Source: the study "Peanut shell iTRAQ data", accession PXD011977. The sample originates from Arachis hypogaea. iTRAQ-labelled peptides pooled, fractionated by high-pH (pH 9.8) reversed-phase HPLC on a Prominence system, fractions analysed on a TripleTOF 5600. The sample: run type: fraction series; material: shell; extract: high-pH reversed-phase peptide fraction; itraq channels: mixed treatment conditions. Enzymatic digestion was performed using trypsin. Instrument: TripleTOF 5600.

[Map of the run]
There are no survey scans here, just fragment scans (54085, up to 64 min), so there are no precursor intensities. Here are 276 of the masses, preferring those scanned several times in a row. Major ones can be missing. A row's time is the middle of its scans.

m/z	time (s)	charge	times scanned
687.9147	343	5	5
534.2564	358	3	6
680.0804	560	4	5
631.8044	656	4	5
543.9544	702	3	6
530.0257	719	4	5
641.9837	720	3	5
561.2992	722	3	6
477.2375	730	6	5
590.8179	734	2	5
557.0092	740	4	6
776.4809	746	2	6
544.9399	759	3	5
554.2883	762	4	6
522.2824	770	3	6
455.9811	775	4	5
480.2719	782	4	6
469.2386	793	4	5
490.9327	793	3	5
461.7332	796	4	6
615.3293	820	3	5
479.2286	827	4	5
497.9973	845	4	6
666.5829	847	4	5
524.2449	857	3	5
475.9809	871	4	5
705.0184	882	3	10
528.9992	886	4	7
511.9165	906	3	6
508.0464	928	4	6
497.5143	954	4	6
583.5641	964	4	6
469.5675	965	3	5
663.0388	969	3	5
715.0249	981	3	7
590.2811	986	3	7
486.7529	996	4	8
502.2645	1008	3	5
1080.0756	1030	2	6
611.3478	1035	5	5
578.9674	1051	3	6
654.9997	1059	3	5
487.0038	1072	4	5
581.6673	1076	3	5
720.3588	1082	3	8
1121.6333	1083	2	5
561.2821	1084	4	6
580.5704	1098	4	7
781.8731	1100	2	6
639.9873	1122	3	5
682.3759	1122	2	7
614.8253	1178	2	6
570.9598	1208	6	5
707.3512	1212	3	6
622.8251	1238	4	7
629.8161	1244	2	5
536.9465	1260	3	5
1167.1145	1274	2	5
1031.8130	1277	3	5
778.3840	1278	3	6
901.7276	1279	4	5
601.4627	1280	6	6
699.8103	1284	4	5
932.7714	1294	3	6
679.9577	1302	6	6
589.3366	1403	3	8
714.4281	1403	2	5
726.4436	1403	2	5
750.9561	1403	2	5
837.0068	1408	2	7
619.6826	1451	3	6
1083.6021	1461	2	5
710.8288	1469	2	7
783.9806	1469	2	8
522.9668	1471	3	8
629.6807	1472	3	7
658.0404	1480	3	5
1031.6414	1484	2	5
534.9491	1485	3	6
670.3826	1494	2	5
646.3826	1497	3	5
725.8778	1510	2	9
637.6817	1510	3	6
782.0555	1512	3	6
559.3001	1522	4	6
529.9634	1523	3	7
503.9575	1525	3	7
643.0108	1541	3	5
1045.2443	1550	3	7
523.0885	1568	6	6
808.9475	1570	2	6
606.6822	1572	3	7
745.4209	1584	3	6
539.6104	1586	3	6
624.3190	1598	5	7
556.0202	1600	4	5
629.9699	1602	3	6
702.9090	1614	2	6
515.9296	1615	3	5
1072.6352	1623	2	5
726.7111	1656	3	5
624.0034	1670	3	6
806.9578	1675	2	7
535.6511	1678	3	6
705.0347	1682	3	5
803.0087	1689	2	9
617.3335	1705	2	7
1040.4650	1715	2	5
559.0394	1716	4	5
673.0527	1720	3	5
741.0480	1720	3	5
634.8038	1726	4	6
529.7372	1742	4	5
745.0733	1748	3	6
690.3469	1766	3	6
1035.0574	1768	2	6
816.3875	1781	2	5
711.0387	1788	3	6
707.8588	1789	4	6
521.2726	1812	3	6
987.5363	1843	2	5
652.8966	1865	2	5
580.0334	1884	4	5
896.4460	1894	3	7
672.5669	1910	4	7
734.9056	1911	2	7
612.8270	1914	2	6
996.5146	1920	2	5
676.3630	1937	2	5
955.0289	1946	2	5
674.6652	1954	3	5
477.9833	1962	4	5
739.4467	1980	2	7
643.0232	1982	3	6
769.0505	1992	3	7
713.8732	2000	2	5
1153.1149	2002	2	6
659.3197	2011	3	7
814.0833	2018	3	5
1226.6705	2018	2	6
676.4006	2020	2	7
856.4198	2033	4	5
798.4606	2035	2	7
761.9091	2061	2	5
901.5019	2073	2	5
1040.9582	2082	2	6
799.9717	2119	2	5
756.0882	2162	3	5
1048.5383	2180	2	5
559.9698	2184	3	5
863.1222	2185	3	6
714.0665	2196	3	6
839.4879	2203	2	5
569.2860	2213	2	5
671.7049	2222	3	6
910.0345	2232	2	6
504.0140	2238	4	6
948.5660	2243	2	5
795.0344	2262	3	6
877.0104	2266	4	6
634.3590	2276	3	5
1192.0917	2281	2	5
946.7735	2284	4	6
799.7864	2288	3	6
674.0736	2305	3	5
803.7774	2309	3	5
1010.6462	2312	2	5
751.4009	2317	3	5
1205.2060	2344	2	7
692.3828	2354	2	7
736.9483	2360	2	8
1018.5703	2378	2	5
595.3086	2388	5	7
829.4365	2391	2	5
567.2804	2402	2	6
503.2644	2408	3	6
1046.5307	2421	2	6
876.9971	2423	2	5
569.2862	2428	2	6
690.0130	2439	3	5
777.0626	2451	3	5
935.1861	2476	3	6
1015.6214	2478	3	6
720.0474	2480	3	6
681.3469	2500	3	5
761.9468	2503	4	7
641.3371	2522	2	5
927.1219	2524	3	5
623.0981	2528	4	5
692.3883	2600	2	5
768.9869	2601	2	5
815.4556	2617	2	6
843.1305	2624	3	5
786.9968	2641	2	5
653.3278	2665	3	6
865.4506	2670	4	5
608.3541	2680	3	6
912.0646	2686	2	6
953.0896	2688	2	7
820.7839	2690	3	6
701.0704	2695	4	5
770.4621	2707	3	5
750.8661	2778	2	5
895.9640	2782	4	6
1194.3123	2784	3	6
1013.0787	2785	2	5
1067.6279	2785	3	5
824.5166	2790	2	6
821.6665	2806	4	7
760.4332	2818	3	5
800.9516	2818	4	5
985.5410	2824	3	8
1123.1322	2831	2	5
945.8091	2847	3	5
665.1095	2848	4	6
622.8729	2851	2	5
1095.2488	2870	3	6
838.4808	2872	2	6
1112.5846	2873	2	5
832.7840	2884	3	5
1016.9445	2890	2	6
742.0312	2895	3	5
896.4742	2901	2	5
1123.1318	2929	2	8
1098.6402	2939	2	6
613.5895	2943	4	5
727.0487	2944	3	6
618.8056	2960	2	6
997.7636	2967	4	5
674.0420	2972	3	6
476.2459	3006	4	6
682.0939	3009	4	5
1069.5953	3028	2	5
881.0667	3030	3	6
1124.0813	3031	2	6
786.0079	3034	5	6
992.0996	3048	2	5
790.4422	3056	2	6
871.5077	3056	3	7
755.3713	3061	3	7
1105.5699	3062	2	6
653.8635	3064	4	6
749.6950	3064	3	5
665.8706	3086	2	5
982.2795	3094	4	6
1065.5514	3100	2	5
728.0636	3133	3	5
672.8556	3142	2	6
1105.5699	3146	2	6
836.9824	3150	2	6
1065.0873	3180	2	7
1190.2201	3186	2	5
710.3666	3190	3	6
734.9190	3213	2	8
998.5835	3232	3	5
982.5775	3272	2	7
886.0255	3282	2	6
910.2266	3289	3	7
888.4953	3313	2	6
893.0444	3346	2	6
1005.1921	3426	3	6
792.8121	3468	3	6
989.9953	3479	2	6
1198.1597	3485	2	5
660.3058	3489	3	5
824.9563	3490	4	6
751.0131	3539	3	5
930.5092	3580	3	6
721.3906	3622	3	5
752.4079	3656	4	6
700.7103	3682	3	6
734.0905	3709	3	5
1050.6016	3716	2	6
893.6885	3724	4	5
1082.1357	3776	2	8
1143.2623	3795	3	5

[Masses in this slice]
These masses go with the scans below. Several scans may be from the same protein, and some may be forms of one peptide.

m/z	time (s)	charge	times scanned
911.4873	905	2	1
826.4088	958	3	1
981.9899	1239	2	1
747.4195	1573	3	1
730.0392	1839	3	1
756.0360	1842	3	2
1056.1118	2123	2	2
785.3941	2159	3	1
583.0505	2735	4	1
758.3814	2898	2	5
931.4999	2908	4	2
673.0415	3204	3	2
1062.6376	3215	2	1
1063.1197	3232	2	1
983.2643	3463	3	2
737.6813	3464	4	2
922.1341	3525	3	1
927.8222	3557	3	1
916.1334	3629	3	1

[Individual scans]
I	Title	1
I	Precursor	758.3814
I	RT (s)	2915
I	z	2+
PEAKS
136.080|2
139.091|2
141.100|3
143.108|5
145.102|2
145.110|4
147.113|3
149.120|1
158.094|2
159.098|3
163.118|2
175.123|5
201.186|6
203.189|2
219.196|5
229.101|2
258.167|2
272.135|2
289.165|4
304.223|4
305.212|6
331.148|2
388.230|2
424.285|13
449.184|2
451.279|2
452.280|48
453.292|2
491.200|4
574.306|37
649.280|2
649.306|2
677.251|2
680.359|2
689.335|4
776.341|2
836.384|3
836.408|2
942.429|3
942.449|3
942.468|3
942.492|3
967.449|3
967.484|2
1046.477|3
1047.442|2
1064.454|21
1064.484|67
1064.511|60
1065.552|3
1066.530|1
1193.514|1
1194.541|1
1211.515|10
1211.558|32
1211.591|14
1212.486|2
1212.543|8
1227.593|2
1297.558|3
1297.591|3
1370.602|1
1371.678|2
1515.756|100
Assigned peaks: [(1064.51, "y9"), (452.28, "b1"), (574.31, "y5"), (424.29, "a1"), (305.21, "tag ion"), (689.34, "y6"), (289.17, "y3"), (1046.48, "y9-H2O"), (967.45, "y8"), (942.47, "b5"), (158.09, "y1-NH3"), (836.41, "y7"), (388.23, "y4"), (272.14, "y3-NH3"), (449.18, "internal FDW"), (776.34, "internal PMFDWV")]
Peptide candidates:
1. [iTRAQ8plex]-FPMFDWVGGR: near certain

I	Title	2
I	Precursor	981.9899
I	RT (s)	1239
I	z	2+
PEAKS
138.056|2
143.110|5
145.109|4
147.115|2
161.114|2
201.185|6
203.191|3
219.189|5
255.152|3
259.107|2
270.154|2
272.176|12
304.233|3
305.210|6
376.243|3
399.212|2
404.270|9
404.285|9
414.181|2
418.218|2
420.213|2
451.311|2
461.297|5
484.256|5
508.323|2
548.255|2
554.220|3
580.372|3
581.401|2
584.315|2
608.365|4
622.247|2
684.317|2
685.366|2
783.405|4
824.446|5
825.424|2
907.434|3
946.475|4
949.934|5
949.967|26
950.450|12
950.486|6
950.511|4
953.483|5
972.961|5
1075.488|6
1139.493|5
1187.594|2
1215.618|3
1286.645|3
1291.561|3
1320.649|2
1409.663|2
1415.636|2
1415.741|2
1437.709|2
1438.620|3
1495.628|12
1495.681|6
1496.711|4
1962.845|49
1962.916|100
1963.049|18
Assigned peaks: [(949.97, "parent-CH4SO 2+"), (272.18, "y2"), (404.29, "b1"), (305.21, "tag ion"), (953.48, "b6"), (972.96, "parent-H2O 2+"), (461.30, "b2"), (1139.49, "y9"), (824.45, "b5"), (608.37, "b3"), (580.37, "a3"), (1215.62, "b8"), (1286.65, "b9"), (548.26, "y4")]
Peptide candidates:
1. [iTRAQ8plex]-VGFTDEYVAEM[Oxidation]EPR: very likely

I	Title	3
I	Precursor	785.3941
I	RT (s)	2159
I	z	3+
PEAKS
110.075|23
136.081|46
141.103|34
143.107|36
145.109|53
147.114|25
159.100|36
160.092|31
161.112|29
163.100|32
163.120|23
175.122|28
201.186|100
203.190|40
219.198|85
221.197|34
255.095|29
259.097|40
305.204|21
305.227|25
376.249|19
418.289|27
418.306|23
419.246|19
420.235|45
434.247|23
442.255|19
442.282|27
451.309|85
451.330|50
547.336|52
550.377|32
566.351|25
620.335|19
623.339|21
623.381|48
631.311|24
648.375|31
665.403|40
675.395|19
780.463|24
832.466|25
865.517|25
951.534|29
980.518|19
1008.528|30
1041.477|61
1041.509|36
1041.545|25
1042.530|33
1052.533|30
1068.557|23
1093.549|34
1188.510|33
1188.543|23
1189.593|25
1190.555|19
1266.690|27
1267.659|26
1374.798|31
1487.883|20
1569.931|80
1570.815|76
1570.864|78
Assigned peaks: [(451.31, "y1"), (1041.48, "b6"), (547.34, "b2"), (665.40, "y3"), (550.38, "y2"), (648.38, "b3"), (418.29, "b1"), (1188.54, "b7"), (419.25, "y5 2+")]
Peptide candidates:
1. [iTRAQ8plex]-LETYDDFVDDTADVK[iTRAQ8plex]: very likely

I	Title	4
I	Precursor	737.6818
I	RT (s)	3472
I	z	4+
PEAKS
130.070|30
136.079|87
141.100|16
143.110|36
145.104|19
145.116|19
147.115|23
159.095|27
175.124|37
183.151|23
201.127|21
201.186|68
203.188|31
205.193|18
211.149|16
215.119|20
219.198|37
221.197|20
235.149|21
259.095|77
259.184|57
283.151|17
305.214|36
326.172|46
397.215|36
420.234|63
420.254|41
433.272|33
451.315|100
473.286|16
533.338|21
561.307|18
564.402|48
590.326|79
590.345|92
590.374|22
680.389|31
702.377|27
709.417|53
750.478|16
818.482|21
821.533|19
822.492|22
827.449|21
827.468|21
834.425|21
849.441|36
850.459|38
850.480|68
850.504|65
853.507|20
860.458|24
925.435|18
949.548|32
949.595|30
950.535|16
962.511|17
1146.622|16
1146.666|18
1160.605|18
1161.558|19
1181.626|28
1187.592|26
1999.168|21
Assigned peaks: [(451.32, "y1"), (590.35, "b3"), (850.50, "b5"), (420.23, "b1"), (564.40, "y2"), (949.55, "b6"), (1181.63, "b8-H2O"), (822.49, "a5"), (1999.17, "y12"), (821.53, "y4"), (1146.67, "y7"), (750.48, "y3")]
Peptide candidates:
1. [iTRAQ8plex]-DIGFIVYSIGK[iTRAQ8plex]PLDAWLK[iTRAQ8plex]: near certain

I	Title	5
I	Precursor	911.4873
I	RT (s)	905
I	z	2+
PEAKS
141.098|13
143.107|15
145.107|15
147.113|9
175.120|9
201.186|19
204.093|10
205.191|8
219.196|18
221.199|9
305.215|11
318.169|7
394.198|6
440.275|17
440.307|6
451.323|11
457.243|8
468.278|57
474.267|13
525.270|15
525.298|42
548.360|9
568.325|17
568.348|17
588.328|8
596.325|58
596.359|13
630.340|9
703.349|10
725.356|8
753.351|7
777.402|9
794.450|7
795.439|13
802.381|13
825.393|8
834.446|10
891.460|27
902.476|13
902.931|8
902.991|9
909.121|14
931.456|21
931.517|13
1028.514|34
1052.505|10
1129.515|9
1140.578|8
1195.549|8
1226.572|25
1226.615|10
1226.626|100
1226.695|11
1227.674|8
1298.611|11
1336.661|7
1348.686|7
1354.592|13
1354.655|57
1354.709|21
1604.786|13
Assigned peaks: [(1226.63, "y12"), (596.33, "b3"), (468.28, "b1"), (525.30, "b2"), (1028.51, "y10"), (891.46, "y9"), (1354.71, "y14"), (440.28, "a1"), (568.35, "a3"), (902.48, "parent-H2O 2+"), (474.27, "y4"), (305.22, "tag ion"), (703.35, "b12 2+"), (834.45, "y8"), (175.12, "y1"), (457.24, "y4-NH3"), (794.45, "b5"), (1348.69, "b11"), (1336.66, "y14-H2O")]
Peptide candidates:
1. [iTRAQ8plex]-YGAPTHGGFGVGLER: near certain

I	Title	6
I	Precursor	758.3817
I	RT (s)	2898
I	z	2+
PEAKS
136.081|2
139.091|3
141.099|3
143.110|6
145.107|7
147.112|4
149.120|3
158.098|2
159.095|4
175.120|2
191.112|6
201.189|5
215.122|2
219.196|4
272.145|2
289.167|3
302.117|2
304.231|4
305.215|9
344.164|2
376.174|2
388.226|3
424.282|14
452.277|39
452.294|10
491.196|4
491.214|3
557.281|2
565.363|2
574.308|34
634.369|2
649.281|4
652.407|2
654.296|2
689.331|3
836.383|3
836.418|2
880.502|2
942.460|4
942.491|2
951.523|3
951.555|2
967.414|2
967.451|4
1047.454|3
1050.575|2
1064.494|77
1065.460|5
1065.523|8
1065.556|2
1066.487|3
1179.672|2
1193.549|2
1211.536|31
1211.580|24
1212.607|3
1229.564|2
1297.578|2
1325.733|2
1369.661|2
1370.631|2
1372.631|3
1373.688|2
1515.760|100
Same precursor as scan 1 and at about the same time. Recurring here: scan 1's b5, y3, y4, y5, y6, y7, y8 and y9.
Assigned peaks: [(1515.76, "parent"), (1064.49, "y9"), (452.28, "b1"), (574.31, "y5"), (424.28, "a1"), (491.20, "internal PMFD"), (942.46, "b5"), (967.45, "y8"), (289.17, "y3"), (388.23, "y4"), (1047.45, "y9-NH3"), (689.33, "y6"), (836.42, "y7"), (175.12, "y1"), (557.28, "y5-NH3")]
Peptide candidates:
1. [iTRAQ8plex]-FPMFDWVGGR: near certain

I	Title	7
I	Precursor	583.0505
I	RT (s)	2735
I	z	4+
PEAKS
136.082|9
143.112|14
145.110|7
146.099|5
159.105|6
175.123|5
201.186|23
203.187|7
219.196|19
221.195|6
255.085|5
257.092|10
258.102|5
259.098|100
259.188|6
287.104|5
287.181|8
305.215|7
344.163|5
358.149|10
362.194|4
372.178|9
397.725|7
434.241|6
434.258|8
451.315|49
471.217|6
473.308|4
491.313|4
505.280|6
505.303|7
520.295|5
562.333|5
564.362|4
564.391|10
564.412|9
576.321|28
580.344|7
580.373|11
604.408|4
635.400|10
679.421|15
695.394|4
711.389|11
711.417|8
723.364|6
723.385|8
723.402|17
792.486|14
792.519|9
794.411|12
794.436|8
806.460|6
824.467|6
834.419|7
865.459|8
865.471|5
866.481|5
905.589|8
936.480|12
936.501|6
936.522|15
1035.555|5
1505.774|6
Assigned peaks: [(451.32, "y1"), (723.40, "b4"), (794.44, "b5"), (305.22, "tag ion")]
Peptide candidates:
1. [iTRAQ8plex]-M[Oxidation]TAVAEDGSWSVINPK[iTRAQ8plex]: toss-up

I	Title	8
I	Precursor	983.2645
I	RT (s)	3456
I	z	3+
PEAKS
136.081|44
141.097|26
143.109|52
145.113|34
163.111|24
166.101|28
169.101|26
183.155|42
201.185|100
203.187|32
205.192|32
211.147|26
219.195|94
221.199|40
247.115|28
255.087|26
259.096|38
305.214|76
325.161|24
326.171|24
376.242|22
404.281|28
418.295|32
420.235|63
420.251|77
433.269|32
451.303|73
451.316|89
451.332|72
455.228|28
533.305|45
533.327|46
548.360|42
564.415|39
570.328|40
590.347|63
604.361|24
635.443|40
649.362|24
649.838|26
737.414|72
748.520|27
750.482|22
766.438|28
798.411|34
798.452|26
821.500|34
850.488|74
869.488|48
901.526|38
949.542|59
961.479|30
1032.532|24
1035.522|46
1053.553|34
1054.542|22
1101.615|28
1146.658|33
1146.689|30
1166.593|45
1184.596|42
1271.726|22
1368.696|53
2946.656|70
Same neutral mass as scan 4, in a different charge state and at about the same time. Shared peaks include scan 4's b1, b3, b5, y1, y3 and y7.
Assigned peaks: [(451.32, "y1"), (305.21, "tag ion"), (850.49, "b5"), (737.41, "b4"), (420.24, "b1"), (590.35, "b3"), (533.33, "b2"), (901.53, "b11 2+"), (1146.69, "y7"), (750.48, "y3")]
Peptide candidates:
1. [iTRAQ8plex]-DIGFIVYSIGK[iTRAQ8plex]PLDAWLK[iTRAQ8plex]: very likely

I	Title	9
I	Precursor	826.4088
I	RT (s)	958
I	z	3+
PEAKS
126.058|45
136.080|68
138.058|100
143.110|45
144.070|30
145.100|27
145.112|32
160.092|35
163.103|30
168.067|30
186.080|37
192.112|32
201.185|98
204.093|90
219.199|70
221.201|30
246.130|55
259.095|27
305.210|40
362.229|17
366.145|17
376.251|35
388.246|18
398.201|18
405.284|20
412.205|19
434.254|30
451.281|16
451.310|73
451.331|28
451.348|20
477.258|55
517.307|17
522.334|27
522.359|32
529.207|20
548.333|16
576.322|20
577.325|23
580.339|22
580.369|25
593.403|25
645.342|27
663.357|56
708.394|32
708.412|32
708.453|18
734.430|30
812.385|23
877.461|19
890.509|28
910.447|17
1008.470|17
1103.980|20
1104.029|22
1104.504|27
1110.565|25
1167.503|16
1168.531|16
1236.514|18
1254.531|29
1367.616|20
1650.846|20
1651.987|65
Assigned peaks: [(451.31, "y1"), (663.36, "b4"), (477.26, "b2"), (305.21, "tag ion"), (708.41, "y4"), (522.36, "y2"), (1254.53, "b9"), (645.34, "b4-H2O"), (1110.57, "y7"), (593.40, "y3"), (1367.62, "b10"), (576.32, "b3"), (1236.51, "b9-H2O"), (362.23, "b1"), (1167.50, "b8"), (548.33, "a3")]
Peptide candidates:
1. [iTRAQ8plex]-GDVSTQDC[Carbamidomethyl]SIC[Carbamidomethyl]IEDAAK[iTRAQ8plex]: near certain

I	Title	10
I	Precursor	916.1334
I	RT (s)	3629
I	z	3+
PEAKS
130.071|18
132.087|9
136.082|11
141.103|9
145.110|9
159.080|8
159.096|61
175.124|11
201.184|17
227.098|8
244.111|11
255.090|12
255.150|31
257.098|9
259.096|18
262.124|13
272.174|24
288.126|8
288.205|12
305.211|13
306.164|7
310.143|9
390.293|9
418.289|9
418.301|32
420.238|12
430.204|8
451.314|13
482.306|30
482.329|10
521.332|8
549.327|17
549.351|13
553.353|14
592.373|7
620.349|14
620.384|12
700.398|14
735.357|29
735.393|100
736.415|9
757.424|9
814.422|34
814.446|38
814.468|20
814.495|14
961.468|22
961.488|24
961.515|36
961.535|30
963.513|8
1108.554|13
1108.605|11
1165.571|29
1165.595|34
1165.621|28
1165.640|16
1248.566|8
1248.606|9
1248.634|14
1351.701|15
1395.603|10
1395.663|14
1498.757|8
Assigned peaks: [(735.39, "b4"), (814.45, "y8"), (814.42, "y14 2+"), (418.30, "b1"), (255.15, "y2-NH3"), (961.54, "y9"), (482.31, "y4"), (1165.62, "y11"), (272.17, "y2"), (961.49, "b6"), (549.33, "b2"), (1351.70, "y12"), (553.35, "y5"), (1395.66, "b10"), (305.21, "tag ion"), (620.38, "b3"), (244.11, "internal WG"), (1108.61, "y10"), (757.42, "y7"), (1248.61, "b9"), (1498.76, "y13"), (521.33, "a2"), (592.37, "a3")]
Peptide candidates:
1. [iTRAQ8plex]-LMADPETGEFWGFFGGFAPLPR: near certain

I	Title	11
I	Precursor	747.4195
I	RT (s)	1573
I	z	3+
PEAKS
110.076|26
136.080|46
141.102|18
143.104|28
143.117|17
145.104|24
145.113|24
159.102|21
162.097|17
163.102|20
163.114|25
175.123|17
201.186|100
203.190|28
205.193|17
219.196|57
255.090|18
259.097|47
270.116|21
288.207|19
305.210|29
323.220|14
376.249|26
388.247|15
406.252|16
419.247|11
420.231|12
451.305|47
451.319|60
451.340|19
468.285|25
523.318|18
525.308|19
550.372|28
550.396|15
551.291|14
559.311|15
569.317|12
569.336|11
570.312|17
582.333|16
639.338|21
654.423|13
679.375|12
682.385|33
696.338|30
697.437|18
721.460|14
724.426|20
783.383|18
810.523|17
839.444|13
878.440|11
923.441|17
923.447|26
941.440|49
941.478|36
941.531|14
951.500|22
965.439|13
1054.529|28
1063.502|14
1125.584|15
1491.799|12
Assigned peaks: [(451.32, "y1"), (941.48, "b8"), (305.21, "tag ion"), (1054.53, "b9"), (923.45, "b8-H2O"), (468.29, "b1"), (639.34, "b4"), (783.38, "b6"), (810.52, "y4"), (1125.58, "b10"), (550.40, "y2")]
Peptide candidates:
1. [iTRAQ8plex]-YGGGSGTGLASESLFVK[iTRAQ8plex] selected as M+2: near certain

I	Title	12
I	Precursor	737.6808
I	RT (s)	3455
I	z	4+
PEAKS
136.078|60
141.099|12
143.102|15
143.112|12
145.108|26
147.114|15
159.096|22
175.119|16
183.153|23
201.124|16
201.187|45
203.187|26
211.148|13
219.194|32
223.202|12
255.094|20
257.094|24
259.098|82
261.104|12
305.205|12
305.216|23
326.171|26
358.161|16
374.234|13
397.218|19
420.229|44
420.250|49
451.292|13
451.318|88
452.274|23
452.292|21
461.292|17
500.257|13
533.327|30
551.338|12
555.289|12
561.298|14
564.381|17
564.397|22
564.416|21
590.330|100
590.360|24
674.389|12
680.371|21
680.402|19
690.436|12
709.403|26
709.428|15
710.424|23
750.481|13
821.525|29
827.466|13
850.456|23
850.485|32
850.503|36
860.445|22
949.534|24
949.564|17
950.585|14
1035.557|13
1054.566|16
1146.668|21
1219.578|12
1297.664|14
Same precursor as scan 4 and at about the same time. Shared peaks include that scan's b5, b6, y1, y2, y3, y4 and y7.
Assigned peaks: [(451.32, "y1"), (136.08, "Y immonium"), (850.50, "b5"), (533.33, "b2"), (821.53, "y4"), (326.17, "internal PLD"), (590.36, "y15 4+"), (564.40, "y2"), (1146.67, "y7"), (949.56, "b6"), (750.48, "y3")]
Peptide candidates:
1. [iTRAQ8plex]-DIGFIVYSIGK[iTRAQ8plex]PLDAWLK[iTRAQ8plex]: very likely

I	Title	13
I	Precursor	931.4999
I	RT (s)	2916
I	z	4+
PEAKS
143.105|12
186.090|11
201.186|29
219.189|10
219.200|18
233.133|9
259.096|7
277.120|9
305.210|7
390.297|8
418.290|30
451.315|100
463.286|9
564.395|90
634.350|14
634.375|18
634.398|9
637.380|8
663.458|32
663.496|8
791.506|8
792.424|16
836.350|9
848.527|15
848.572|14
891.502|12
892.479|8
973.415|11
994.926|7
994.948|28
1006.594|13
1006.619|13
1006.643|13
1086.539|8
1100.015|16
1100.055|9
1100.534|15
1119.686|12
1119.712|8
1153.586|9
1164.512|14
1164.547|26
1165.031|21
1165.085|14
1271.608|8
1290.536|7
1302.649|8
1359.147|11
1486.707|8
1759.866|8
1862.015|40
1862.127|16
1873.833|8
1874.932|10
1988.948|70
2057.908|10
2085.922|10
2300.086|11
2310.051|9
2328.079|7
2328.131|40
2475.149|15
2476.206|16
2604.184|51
Assigned peaks: [(451.32, "y1"), (564.40, "y2"), (1988.95, "b15"), (2604.18, "b20"), (2328.13, "b18"), (663.46, "y3"), (418.29, "b1"), (1164.55, "b18 2+"), (634.38, "b3"), (792.42, "b5"), (2475.15, "b19"), (1006.62, "y7"), (891.50, "b6"), (1359.15, "b21 2+"), (1874.93, "b14"), (1100.06, "b17 2+"), (1153.59, "b8"), (1302.65, "b20 2+"), (1759.87, "b13"), (1119.71, "y8"), (390.30, "a1"), (305.21, "tag ion")]
Peptide candidates:
1. [iTRAQ8plex]-LTDGTVFDSSFERDNPIEFELGTGQVIK[iTRAQ8plex]: near certain

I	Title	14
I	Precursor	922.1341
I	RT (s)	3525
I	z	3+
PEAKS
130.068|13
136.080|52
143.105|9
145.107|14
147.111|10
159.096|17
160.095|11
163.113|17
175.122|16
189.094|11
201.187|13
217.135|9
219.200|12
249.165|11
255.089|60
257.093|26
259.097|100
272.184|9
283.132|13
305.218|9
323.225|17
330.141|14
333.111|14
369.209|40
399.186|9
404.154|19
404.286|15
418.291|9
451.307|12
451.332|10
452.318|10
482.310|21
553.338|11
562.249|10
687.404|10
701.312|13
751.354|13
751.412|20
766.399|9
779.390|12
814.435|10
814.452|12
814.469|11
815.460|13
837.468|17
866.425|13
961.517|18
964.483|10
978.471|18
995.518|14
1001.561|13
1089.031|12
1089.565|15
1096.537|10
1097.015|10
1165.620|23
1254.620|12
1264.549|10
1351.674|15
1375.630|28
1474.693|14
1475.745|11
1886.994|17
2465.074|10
Assigned peaks: [(1165.62, "y11"), (482.31, "y4"), (961.52, "y9"), (1351.67, "y12"), (815.46, "y8 isotope"), (814.45, "y8"), (553.34, "y5"), (418.29, "b1")]
Peptide candidates:
1. [iTRAQ8plex]-LM[Oxidation]ADPETGEFWGFFGGFAPLPR selected as M+2: likely

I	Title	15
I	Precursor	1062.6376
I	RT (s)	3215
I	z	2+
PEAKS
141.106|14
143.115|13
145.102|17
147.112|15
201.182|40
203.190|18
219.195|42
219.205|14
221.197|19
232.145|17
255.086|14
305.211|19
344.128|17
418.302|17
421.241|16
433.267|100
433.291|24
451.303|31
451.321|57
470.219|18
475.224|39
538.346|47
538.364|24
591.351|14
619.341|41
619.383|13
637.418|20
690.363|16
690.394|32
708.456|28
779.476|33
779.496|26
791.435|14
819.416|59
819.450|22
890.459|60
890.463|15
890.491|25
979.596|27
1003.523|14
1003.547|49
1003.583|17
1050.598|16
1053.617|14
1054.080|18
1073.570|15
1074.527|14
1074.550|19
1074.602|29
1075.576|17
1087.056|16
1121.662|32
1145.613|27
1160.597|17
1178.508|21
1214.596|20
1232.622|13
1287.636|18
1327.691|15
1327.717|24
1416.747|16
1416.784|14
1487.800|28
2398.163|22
Assigned peaks: [(433.27, "b1"), (819.42, "b4"), (451.32, "y1"), (1003.55, "b6"), (538.35, "y2"), (619.34, "b2"), (1121.66, "y9"), (690.39, "b3"), (1074.60, "b7"), (1487.80, "b12"), (708.46, "y4"), (979.60, "y7"), (1145.61, "b8"), (779.50, "y5"), (1327.72, "b10-H2O"), (637.42, "y3"), (305.21, "tag ion"), (890.46, "b5"), (591.35, "a2"), (1416.78, "b11"), (791.44, "a4"), (1053.62, "parent-H2O 2+")]
Peptide candidates:
1. [iTRAQ8plex]-QWAEALAASIAAVSK[iTRAQ8plex]: near certain

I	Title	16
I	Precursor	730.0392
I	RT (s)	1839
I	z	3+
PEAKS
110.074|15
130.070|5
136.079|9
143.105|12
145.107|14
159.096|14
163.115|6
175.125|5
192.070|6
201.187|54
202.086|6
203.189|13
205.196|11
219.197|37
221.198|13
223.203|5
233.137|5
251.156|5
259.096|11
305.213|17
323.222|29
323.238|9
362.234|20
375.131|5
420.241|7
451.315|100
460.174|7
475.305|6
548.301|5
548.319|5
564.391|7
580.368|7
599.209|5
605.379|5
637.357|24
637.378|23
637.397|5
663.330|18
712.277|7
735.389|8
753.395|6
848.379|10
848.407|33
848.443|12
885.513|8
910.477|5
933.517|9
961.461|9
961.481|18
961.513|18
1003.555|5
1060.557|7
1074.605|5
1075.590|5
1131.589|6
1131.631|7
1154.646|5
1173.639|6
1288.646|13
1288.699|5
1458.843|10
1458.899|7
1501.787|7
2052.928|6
Assigned peaks: [(451.32, "y1"), (848.41, "b5"), (637.38, "y3"), (362.23, "b1"), (663.33, "b3"), (961.51, "b6"), (305.21, "tag ion"), (933.52, "a6"), (580.37, "y2"), (1131.63, "b8"), (1074.61, "b7"), (548.32, "b2")]
Peptide candidates:
1. [iTRAQ8plex]-GWDQGLLGM[Oxidation]C[Carbamidomethyl]LGEK[iTRAQ8plex]: near certain

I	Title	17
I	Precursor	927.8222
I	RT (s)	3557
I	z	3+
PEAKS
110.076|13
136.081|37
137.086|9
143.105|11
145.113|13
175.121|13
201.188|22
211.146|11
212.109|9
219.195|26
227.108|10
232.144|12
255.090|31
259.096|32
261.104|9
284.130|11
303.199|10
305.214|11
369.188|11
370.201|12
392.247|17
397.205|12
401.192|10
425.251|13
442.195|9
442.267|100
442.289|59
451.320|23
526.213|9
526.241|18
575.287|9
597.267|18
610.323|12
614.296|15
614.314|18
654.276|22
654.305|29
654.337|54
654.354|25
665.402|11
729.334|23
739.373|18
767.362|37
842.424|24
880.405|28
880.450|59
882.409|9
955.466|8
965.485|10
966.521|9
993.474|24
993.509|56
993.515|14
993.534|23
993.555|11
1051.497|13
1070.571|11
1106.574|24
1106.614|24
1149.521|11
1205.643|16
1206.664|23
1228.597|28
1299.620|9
Assigned peaks: [(880.45, "b5"), (654.34, "b3"), (1228.60, "y12"), (842.42, "y8"), (1106.61, "b7"), (614.31, "y6"), (392.25, "b1"), (993.52, "b6"), (175.12, "y1"), (425.25, "y4-NH3"), (232.14, "y2"), (305.21, "tag ion")]
Peptide candidates:
1. [iTRAQ8plex]-SFDPELIVYNAGTDILDGDPLGR: very likely

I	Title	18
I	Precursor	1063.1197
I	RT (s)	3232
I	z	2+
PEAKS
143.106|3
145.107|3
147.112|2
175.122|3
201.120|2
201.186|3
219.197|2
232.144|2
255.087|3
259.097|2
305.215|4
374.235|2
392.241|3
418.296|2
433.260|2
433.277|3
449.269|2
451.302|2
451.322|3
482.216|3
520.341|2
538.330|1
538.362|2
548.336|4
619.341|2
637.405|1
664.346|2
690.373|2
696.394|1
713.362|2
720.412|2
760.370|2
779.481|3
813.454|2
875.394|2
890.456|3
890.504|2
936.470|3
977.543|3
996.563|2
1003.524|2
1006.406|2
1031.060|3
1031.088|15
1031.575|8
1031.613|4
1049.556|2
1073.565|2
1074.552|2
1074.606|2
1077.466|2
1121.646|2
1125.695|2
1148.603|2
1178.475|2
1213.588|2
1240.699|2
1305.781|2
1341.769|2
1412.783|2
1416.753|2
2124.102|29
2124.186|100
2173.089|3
Assigned peaks: [(2124.19, "parent"), (890.46, "b5"), (451.32, "y1"), (779.48, "y5"), (690.37, "b3"), (1121.65, "y9"), (433.26, "b1"), (1003.52, "b6"), (619.34, "b2"), (520.34, "y2-H2O"), (1416.75, "b11"), (1305.78, "y11"), (637.41, "y3")]
Peptide candidates:
1. [iTRAQ8plex]-QWAEALAASIAAVSK[iTRAQ8plex] selected as M+1: very likely

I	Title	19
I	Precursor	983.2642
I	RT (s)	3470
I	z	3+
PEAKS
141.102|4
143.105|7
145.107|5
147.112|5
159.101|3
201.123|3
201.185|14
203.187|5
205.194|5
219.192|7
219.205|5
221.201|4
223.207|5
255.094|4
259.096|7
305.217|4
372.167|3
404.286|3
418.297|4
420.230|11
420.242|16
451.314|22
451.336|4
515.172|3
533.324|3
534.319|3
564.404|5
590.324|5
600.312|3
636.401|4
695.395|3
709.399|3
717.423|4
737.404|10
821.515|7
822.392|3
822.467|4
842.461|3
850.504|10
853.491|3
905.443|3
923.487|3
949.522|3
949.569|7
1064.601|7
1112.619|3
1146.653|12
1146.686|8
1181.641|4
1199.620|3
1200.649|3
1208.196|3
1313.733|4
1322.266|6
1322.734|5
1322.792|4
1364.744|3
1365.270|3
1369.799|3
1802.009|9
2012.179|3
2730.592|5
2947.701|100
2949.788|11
Same precursor as scan 8 and at about the same time. Shared peaks include that scan's b1, b2, b4, b5, y1 and y7.
Assigned peaks: [(451.31, "y1"), (420.24, "b1"), (850.50, "b5"), (737.40, "b4"), (1146.69, "y7"), (821.52, "y4"), (949.57, "b6"), (564.40, "y2"), (1181.64, "b8-H2O"), (1112.62, "b7"), (533.32, "b2"), (2012.18, "b13"), (1208.20, "y16 2+")]
Peptide candidates:
1. [iTRAQ8plex]-DIGFIVYSIGK[iTRAQ8plex]PLDAWLK[iTRAQ8plex]: near certain

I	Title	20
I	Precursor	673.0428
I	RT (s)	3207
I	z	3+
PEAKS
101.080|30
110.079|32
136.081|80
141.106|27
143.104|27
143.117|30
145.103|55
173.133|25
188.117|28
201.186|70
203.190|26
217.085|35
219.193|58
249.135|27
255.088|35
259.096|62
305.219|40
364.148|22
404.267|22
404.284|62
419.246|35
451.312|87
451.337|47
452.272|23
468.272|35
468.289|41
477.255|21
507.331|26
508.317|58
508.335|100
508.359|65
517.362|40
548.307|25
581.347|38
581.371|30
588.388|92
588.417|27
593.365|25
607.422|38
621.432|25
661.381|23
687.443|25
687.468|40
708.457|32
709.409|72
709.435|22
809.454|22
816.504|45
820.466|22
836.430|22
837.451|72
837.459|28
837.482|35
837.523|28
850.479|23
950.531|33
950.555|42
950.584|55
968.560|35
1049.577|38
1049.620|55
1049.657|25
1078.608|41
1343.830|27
Assigned peaks: [(508.34, "y2"), (451.31, "y1"), (709.41, "b3"), (1049.62, "b6"), (950.56, "b5"), (1049.58, "y7-H2O"), (419.25, "y5 2+"), (468.27, "b1"), (837.48, "b4"), (950.53, "y6-H2O"), (708.46, "y4"), (581.37, "b2"), (621.43, "y3"), (820.47, "b4-NH3")]
Peptide candidates:
1. [iTRAQ8plex]-YLQQLVMESLGK[iTRAQ8plex]: near certain

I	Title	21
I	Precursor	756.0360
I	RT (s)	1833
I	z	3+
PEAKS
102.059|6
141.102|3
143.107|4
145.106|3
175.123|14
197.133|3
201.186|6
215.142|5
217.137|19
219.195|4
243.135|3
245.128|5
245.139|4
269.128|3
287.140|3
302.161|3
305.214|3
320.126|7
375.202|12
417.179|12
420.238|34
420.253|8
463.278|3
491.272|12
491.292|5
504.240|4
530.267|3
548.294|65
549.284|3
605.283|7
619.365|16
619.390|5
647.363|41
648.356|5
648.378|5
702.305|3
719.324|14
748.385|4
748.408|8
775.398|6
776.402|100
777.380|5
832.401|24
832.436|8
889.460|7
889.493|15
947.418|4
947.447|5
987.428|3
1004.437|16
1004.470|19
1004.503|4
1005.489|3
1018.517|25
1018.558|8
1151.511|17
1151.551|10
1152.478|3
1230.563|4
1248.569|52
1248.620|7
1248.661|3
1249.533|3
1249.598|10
Assigned peaks: [(776.40, "b5"), (548.29, "b3"), (1248.57, "y11"), (647.36, "b4"), (420.24, "b1"), (1018.52, "b7"), (832.40, "y7"), (1004.47, "y9"), (619.37, "a4"), (889.49, "b6"), (719.32, "y6"), (375.20, "y3"), (491.27, "b2"), (1151.55, "y10"), (748.41, "a5"), (605.28, "y5"), (947.45, "y8"), (245.13, "internal PF"), (504.24, "y4"), (1230.56, "y11-H2O"), (702.31, "y6-NH3"), (987.43, "y9-NH3"), (463.28, "a2"), (287.14, "y2-NH3")]
Peptide candidates:
1. [iTRAQ8plex]-DAGVEIEPFGDLNTEAER: near certain

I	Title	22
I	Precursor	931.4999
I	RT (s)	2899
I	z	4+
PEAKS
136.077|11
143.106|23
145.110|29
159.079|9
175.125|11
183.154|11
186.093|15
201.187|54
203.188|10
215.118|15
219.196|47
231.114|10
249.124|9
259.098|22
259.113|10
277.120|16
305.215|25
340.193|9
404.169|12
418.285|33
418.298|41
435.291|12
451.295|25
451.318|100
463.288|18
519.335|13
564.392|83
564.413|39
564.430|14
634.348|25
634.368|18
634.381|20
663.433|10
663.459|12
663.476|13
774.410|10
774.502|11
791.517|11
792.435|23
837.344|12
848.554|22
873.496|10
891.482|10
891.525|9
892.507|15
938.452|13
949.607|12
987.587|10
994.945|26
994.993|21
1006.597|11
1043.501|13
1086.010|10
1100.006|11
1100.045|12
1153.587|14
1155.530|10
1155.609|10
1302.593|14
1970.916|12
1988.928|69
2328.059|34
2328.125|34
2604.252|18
The same precursor as scan 13 and at about the same time. Recurring here: scan 13's b1, b3, b5, b8, b15, b17 2+, b18 and y1.
Assigned peaks: [(451.32, "y1"), (1988.93, "b15"), (418.30, "b1"), (564.41, "y2"), (2328.13, "b18"), (305.22, "tag ion"), (792.44, "b5"), (848.55, "y5"), (994.99, "b15 2+"), (634.37, "b3"), (2604.25, "b20"), (1153.59, "b8"), (519.34, "b2"), (1043.50, "b16 2+"), (663.48, "y3"), (949.61, "y6"), (1970.92, "b15-H2O"), (1100.05, "b17 2+"), (774.50, "y4-NH3"), (791.52, "y4"), (873.50, "b6-H2O"), (891.53, "b6")]
Peptide candidates:
1. [iTRAQ8plex]-LTDGTVFDSSFERDNPIEFELGTGQVIK[iTRAQ8plex]: near certain

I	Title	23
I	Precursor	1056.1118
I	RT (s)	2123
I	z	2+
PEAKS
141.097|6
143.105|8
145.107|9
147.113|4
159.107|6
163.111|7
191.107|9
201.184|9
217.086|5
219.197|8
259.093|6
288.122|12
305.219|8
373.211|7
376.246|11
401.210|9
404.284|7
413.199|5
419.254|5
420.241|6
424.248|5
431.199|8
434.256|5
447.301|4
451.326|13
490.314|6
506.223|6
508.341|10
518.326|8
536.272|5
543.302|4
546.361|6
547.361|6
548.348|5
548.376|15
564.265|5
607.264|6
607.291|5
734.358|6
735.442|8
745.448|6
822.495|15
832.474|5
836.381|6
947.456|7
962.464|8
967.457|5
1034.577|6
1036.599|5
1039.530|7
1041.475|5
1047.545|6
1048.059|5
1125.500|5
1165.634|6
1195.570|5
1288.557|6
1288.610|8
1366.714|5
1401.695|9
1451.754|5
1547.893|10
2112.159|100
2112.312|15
Assigned peaks: [(548.38, "y2"), (451.33, "y1"), (518.33, "b2"), (745.45, "b4"), (419.25, "b1"), (1366.71, "y8")]
Peptide candidates:
1. [iTRAQ8plex]-NVNLFWQDEIPK[iTRAQ8plex]: toss-up

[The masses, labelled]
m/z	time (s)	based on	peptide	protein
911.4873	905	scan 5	[iTRAQ8plex]-YGAPTHGGFGVGLER	aspartate--tRNA ligase (A0A445CWQ9)
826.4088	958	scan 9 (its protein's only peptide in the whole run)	[iTRAQ8plex]-GDVSTQDC[Carbamidomethyl]SIC[Carbamidomethyl]IEDAAK[iTRAQ8plex]	Gnk2-homologous domain-containing protein (A0A444ZNB6) (rests on one peptide)
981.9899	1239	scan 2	[iTRAQ8plex]-VGFTDEYVAEM[Oxidation]EPR	Glucose-6-phosphate isomerase (A0A445BTQ1)
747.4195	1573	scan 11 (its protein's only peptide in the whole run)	[iTRAQ8plex]-YGGGSGTGLASESLFVK[iTRAQ8plex] selected as M+2	Fructose-bisphosphate aldolase (A0A445C2V5) (rests on one peptide)
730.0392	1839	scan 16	[iTRAQ8plex]-GWDQGLLGM[Oxidation]C[Carbamidomethyl]LGEK[iTRAQ8plex]	peptidylprolyl isomerase (A0A445DGQ0)
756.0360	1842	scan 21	[iTRAQ8plex]-DAGVEIEPFGDLNTEAER	aspartate--tRNA ligase (A0A445CWQ9)
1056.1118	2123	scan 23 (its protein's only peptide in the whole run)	[iTRAQ8plex]-NVNLFWQDEIPK[iTRAQ8plex] (uncertain)	Condensin complex subunit 1 C-terminal domain-containing protein (A0A444YNU7), if the peptide is right (rests on one peptide)
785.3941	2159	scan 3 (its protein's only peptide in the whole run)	[iTRAQ8plex]-LETYDDFVDDTADVK[iTRAQ8plex]	Sas10 C-terminal domain-containing protein (A0A445B7H4) (rests on one peptide)
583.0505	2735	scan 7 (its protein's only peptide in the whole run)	[iTRAQ8plex]-M[Oxidation]TAVAEDGSWSVINPK[iTRAQ8plex] (uncertain)	Uncharacterized protein (A0A444Z588), if the peptide is right (rests on one peptide)
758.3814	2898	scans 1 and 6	[iTRAQ8plex]-FPMFDWVGGR	Glucose-6-phosphate isomerase (A0A445BTQ1)
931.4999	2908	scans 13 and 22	[iTRAQ8plex]-LTDGTVFDSSFERDNPIEFELGTGQVIK[iTRAQ8plex]	peptidylprolyl isomerase (A0A445DGQ0)
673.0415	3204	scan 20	[iTRAQ8plex]-YLQQLVMESLGK[iTRAQ8plex]	Glucose-6-phosphate isomerase (A0A445BTQ1)
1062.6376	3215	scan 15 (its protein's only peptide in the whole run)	[iTRAQ8plex]-QWAEALAASIAAVSK[iTRAQ8plex]	DhaL domain-containing protein (A0A444Z1J4) (rests on one peptide)
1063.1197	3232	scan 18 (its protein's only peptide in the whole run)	[iTRAQ8plex]-QWAEALAASIAAVSK[iTRAQ8plex] selected as M+1	DhaL domain-containing protein (A0A444Z1J4) (rests on one peptide)
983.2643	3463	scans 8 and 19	[iTRAQ8plex]-DIGFIVYSIGK[iTRAQ8plex]PLDAWLK[iTRAQ8plex]	UDP-glucose 6-dehydrogenase (A0A445DBF2)
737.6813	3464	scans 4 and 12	[iTRAQ8plex]-DIGFIVYSIGK[iTRAQ8plex]PLDAWLK[iTRAQ8plex]	UDP-glucose 6-dehydrogenase (A0A445DBF2)
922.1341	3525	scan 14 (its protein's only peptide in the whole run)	[iTRAQ8plex]-LM[Oxidation]ADPETGEFWGFFGGFAPLPR selected as M+2 (uncertain)	HP domain-containing protein (A0A445DHP5), if the peptide is right (rests on one peptide)
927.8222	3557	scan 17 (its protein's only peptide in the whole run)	[iTRAQ8plex]-SFDPELIVYNAGTDILDGDPLGR	histone deacetylase (A0A444YVS6) (rests on one peptide)
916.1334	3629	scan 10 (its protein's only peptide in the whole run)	[iTRAQ8plex]-LMADPETGEFWGFFGGFAPLPR	HP domain-containing protein (A0A445DHP5) (rests on one peptide)

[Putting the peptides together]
- Scans 1, 2, 6 and 20: 3 peptides of Glucose-6-phosphate isomerase (Ahy_A08g038524, A0A445BTQ1). These scans cover residues 645-658, 847-856 and 933-944 of its 1161 residues.
- Scans 5 and 21: 2 peptides of aspartate--tRNA ligase (Ahy_A06g030553, A0A445CWQ9). These scans cover residues 402-419 and 506-520 of its 546 residues.
- Scans 13, 16 and 22: 2 peptides of peptidylprolyl isomerase (Ahy_A04g019837, A0A445DGQ0). These scans cover residues 58-99 of its 147 residues.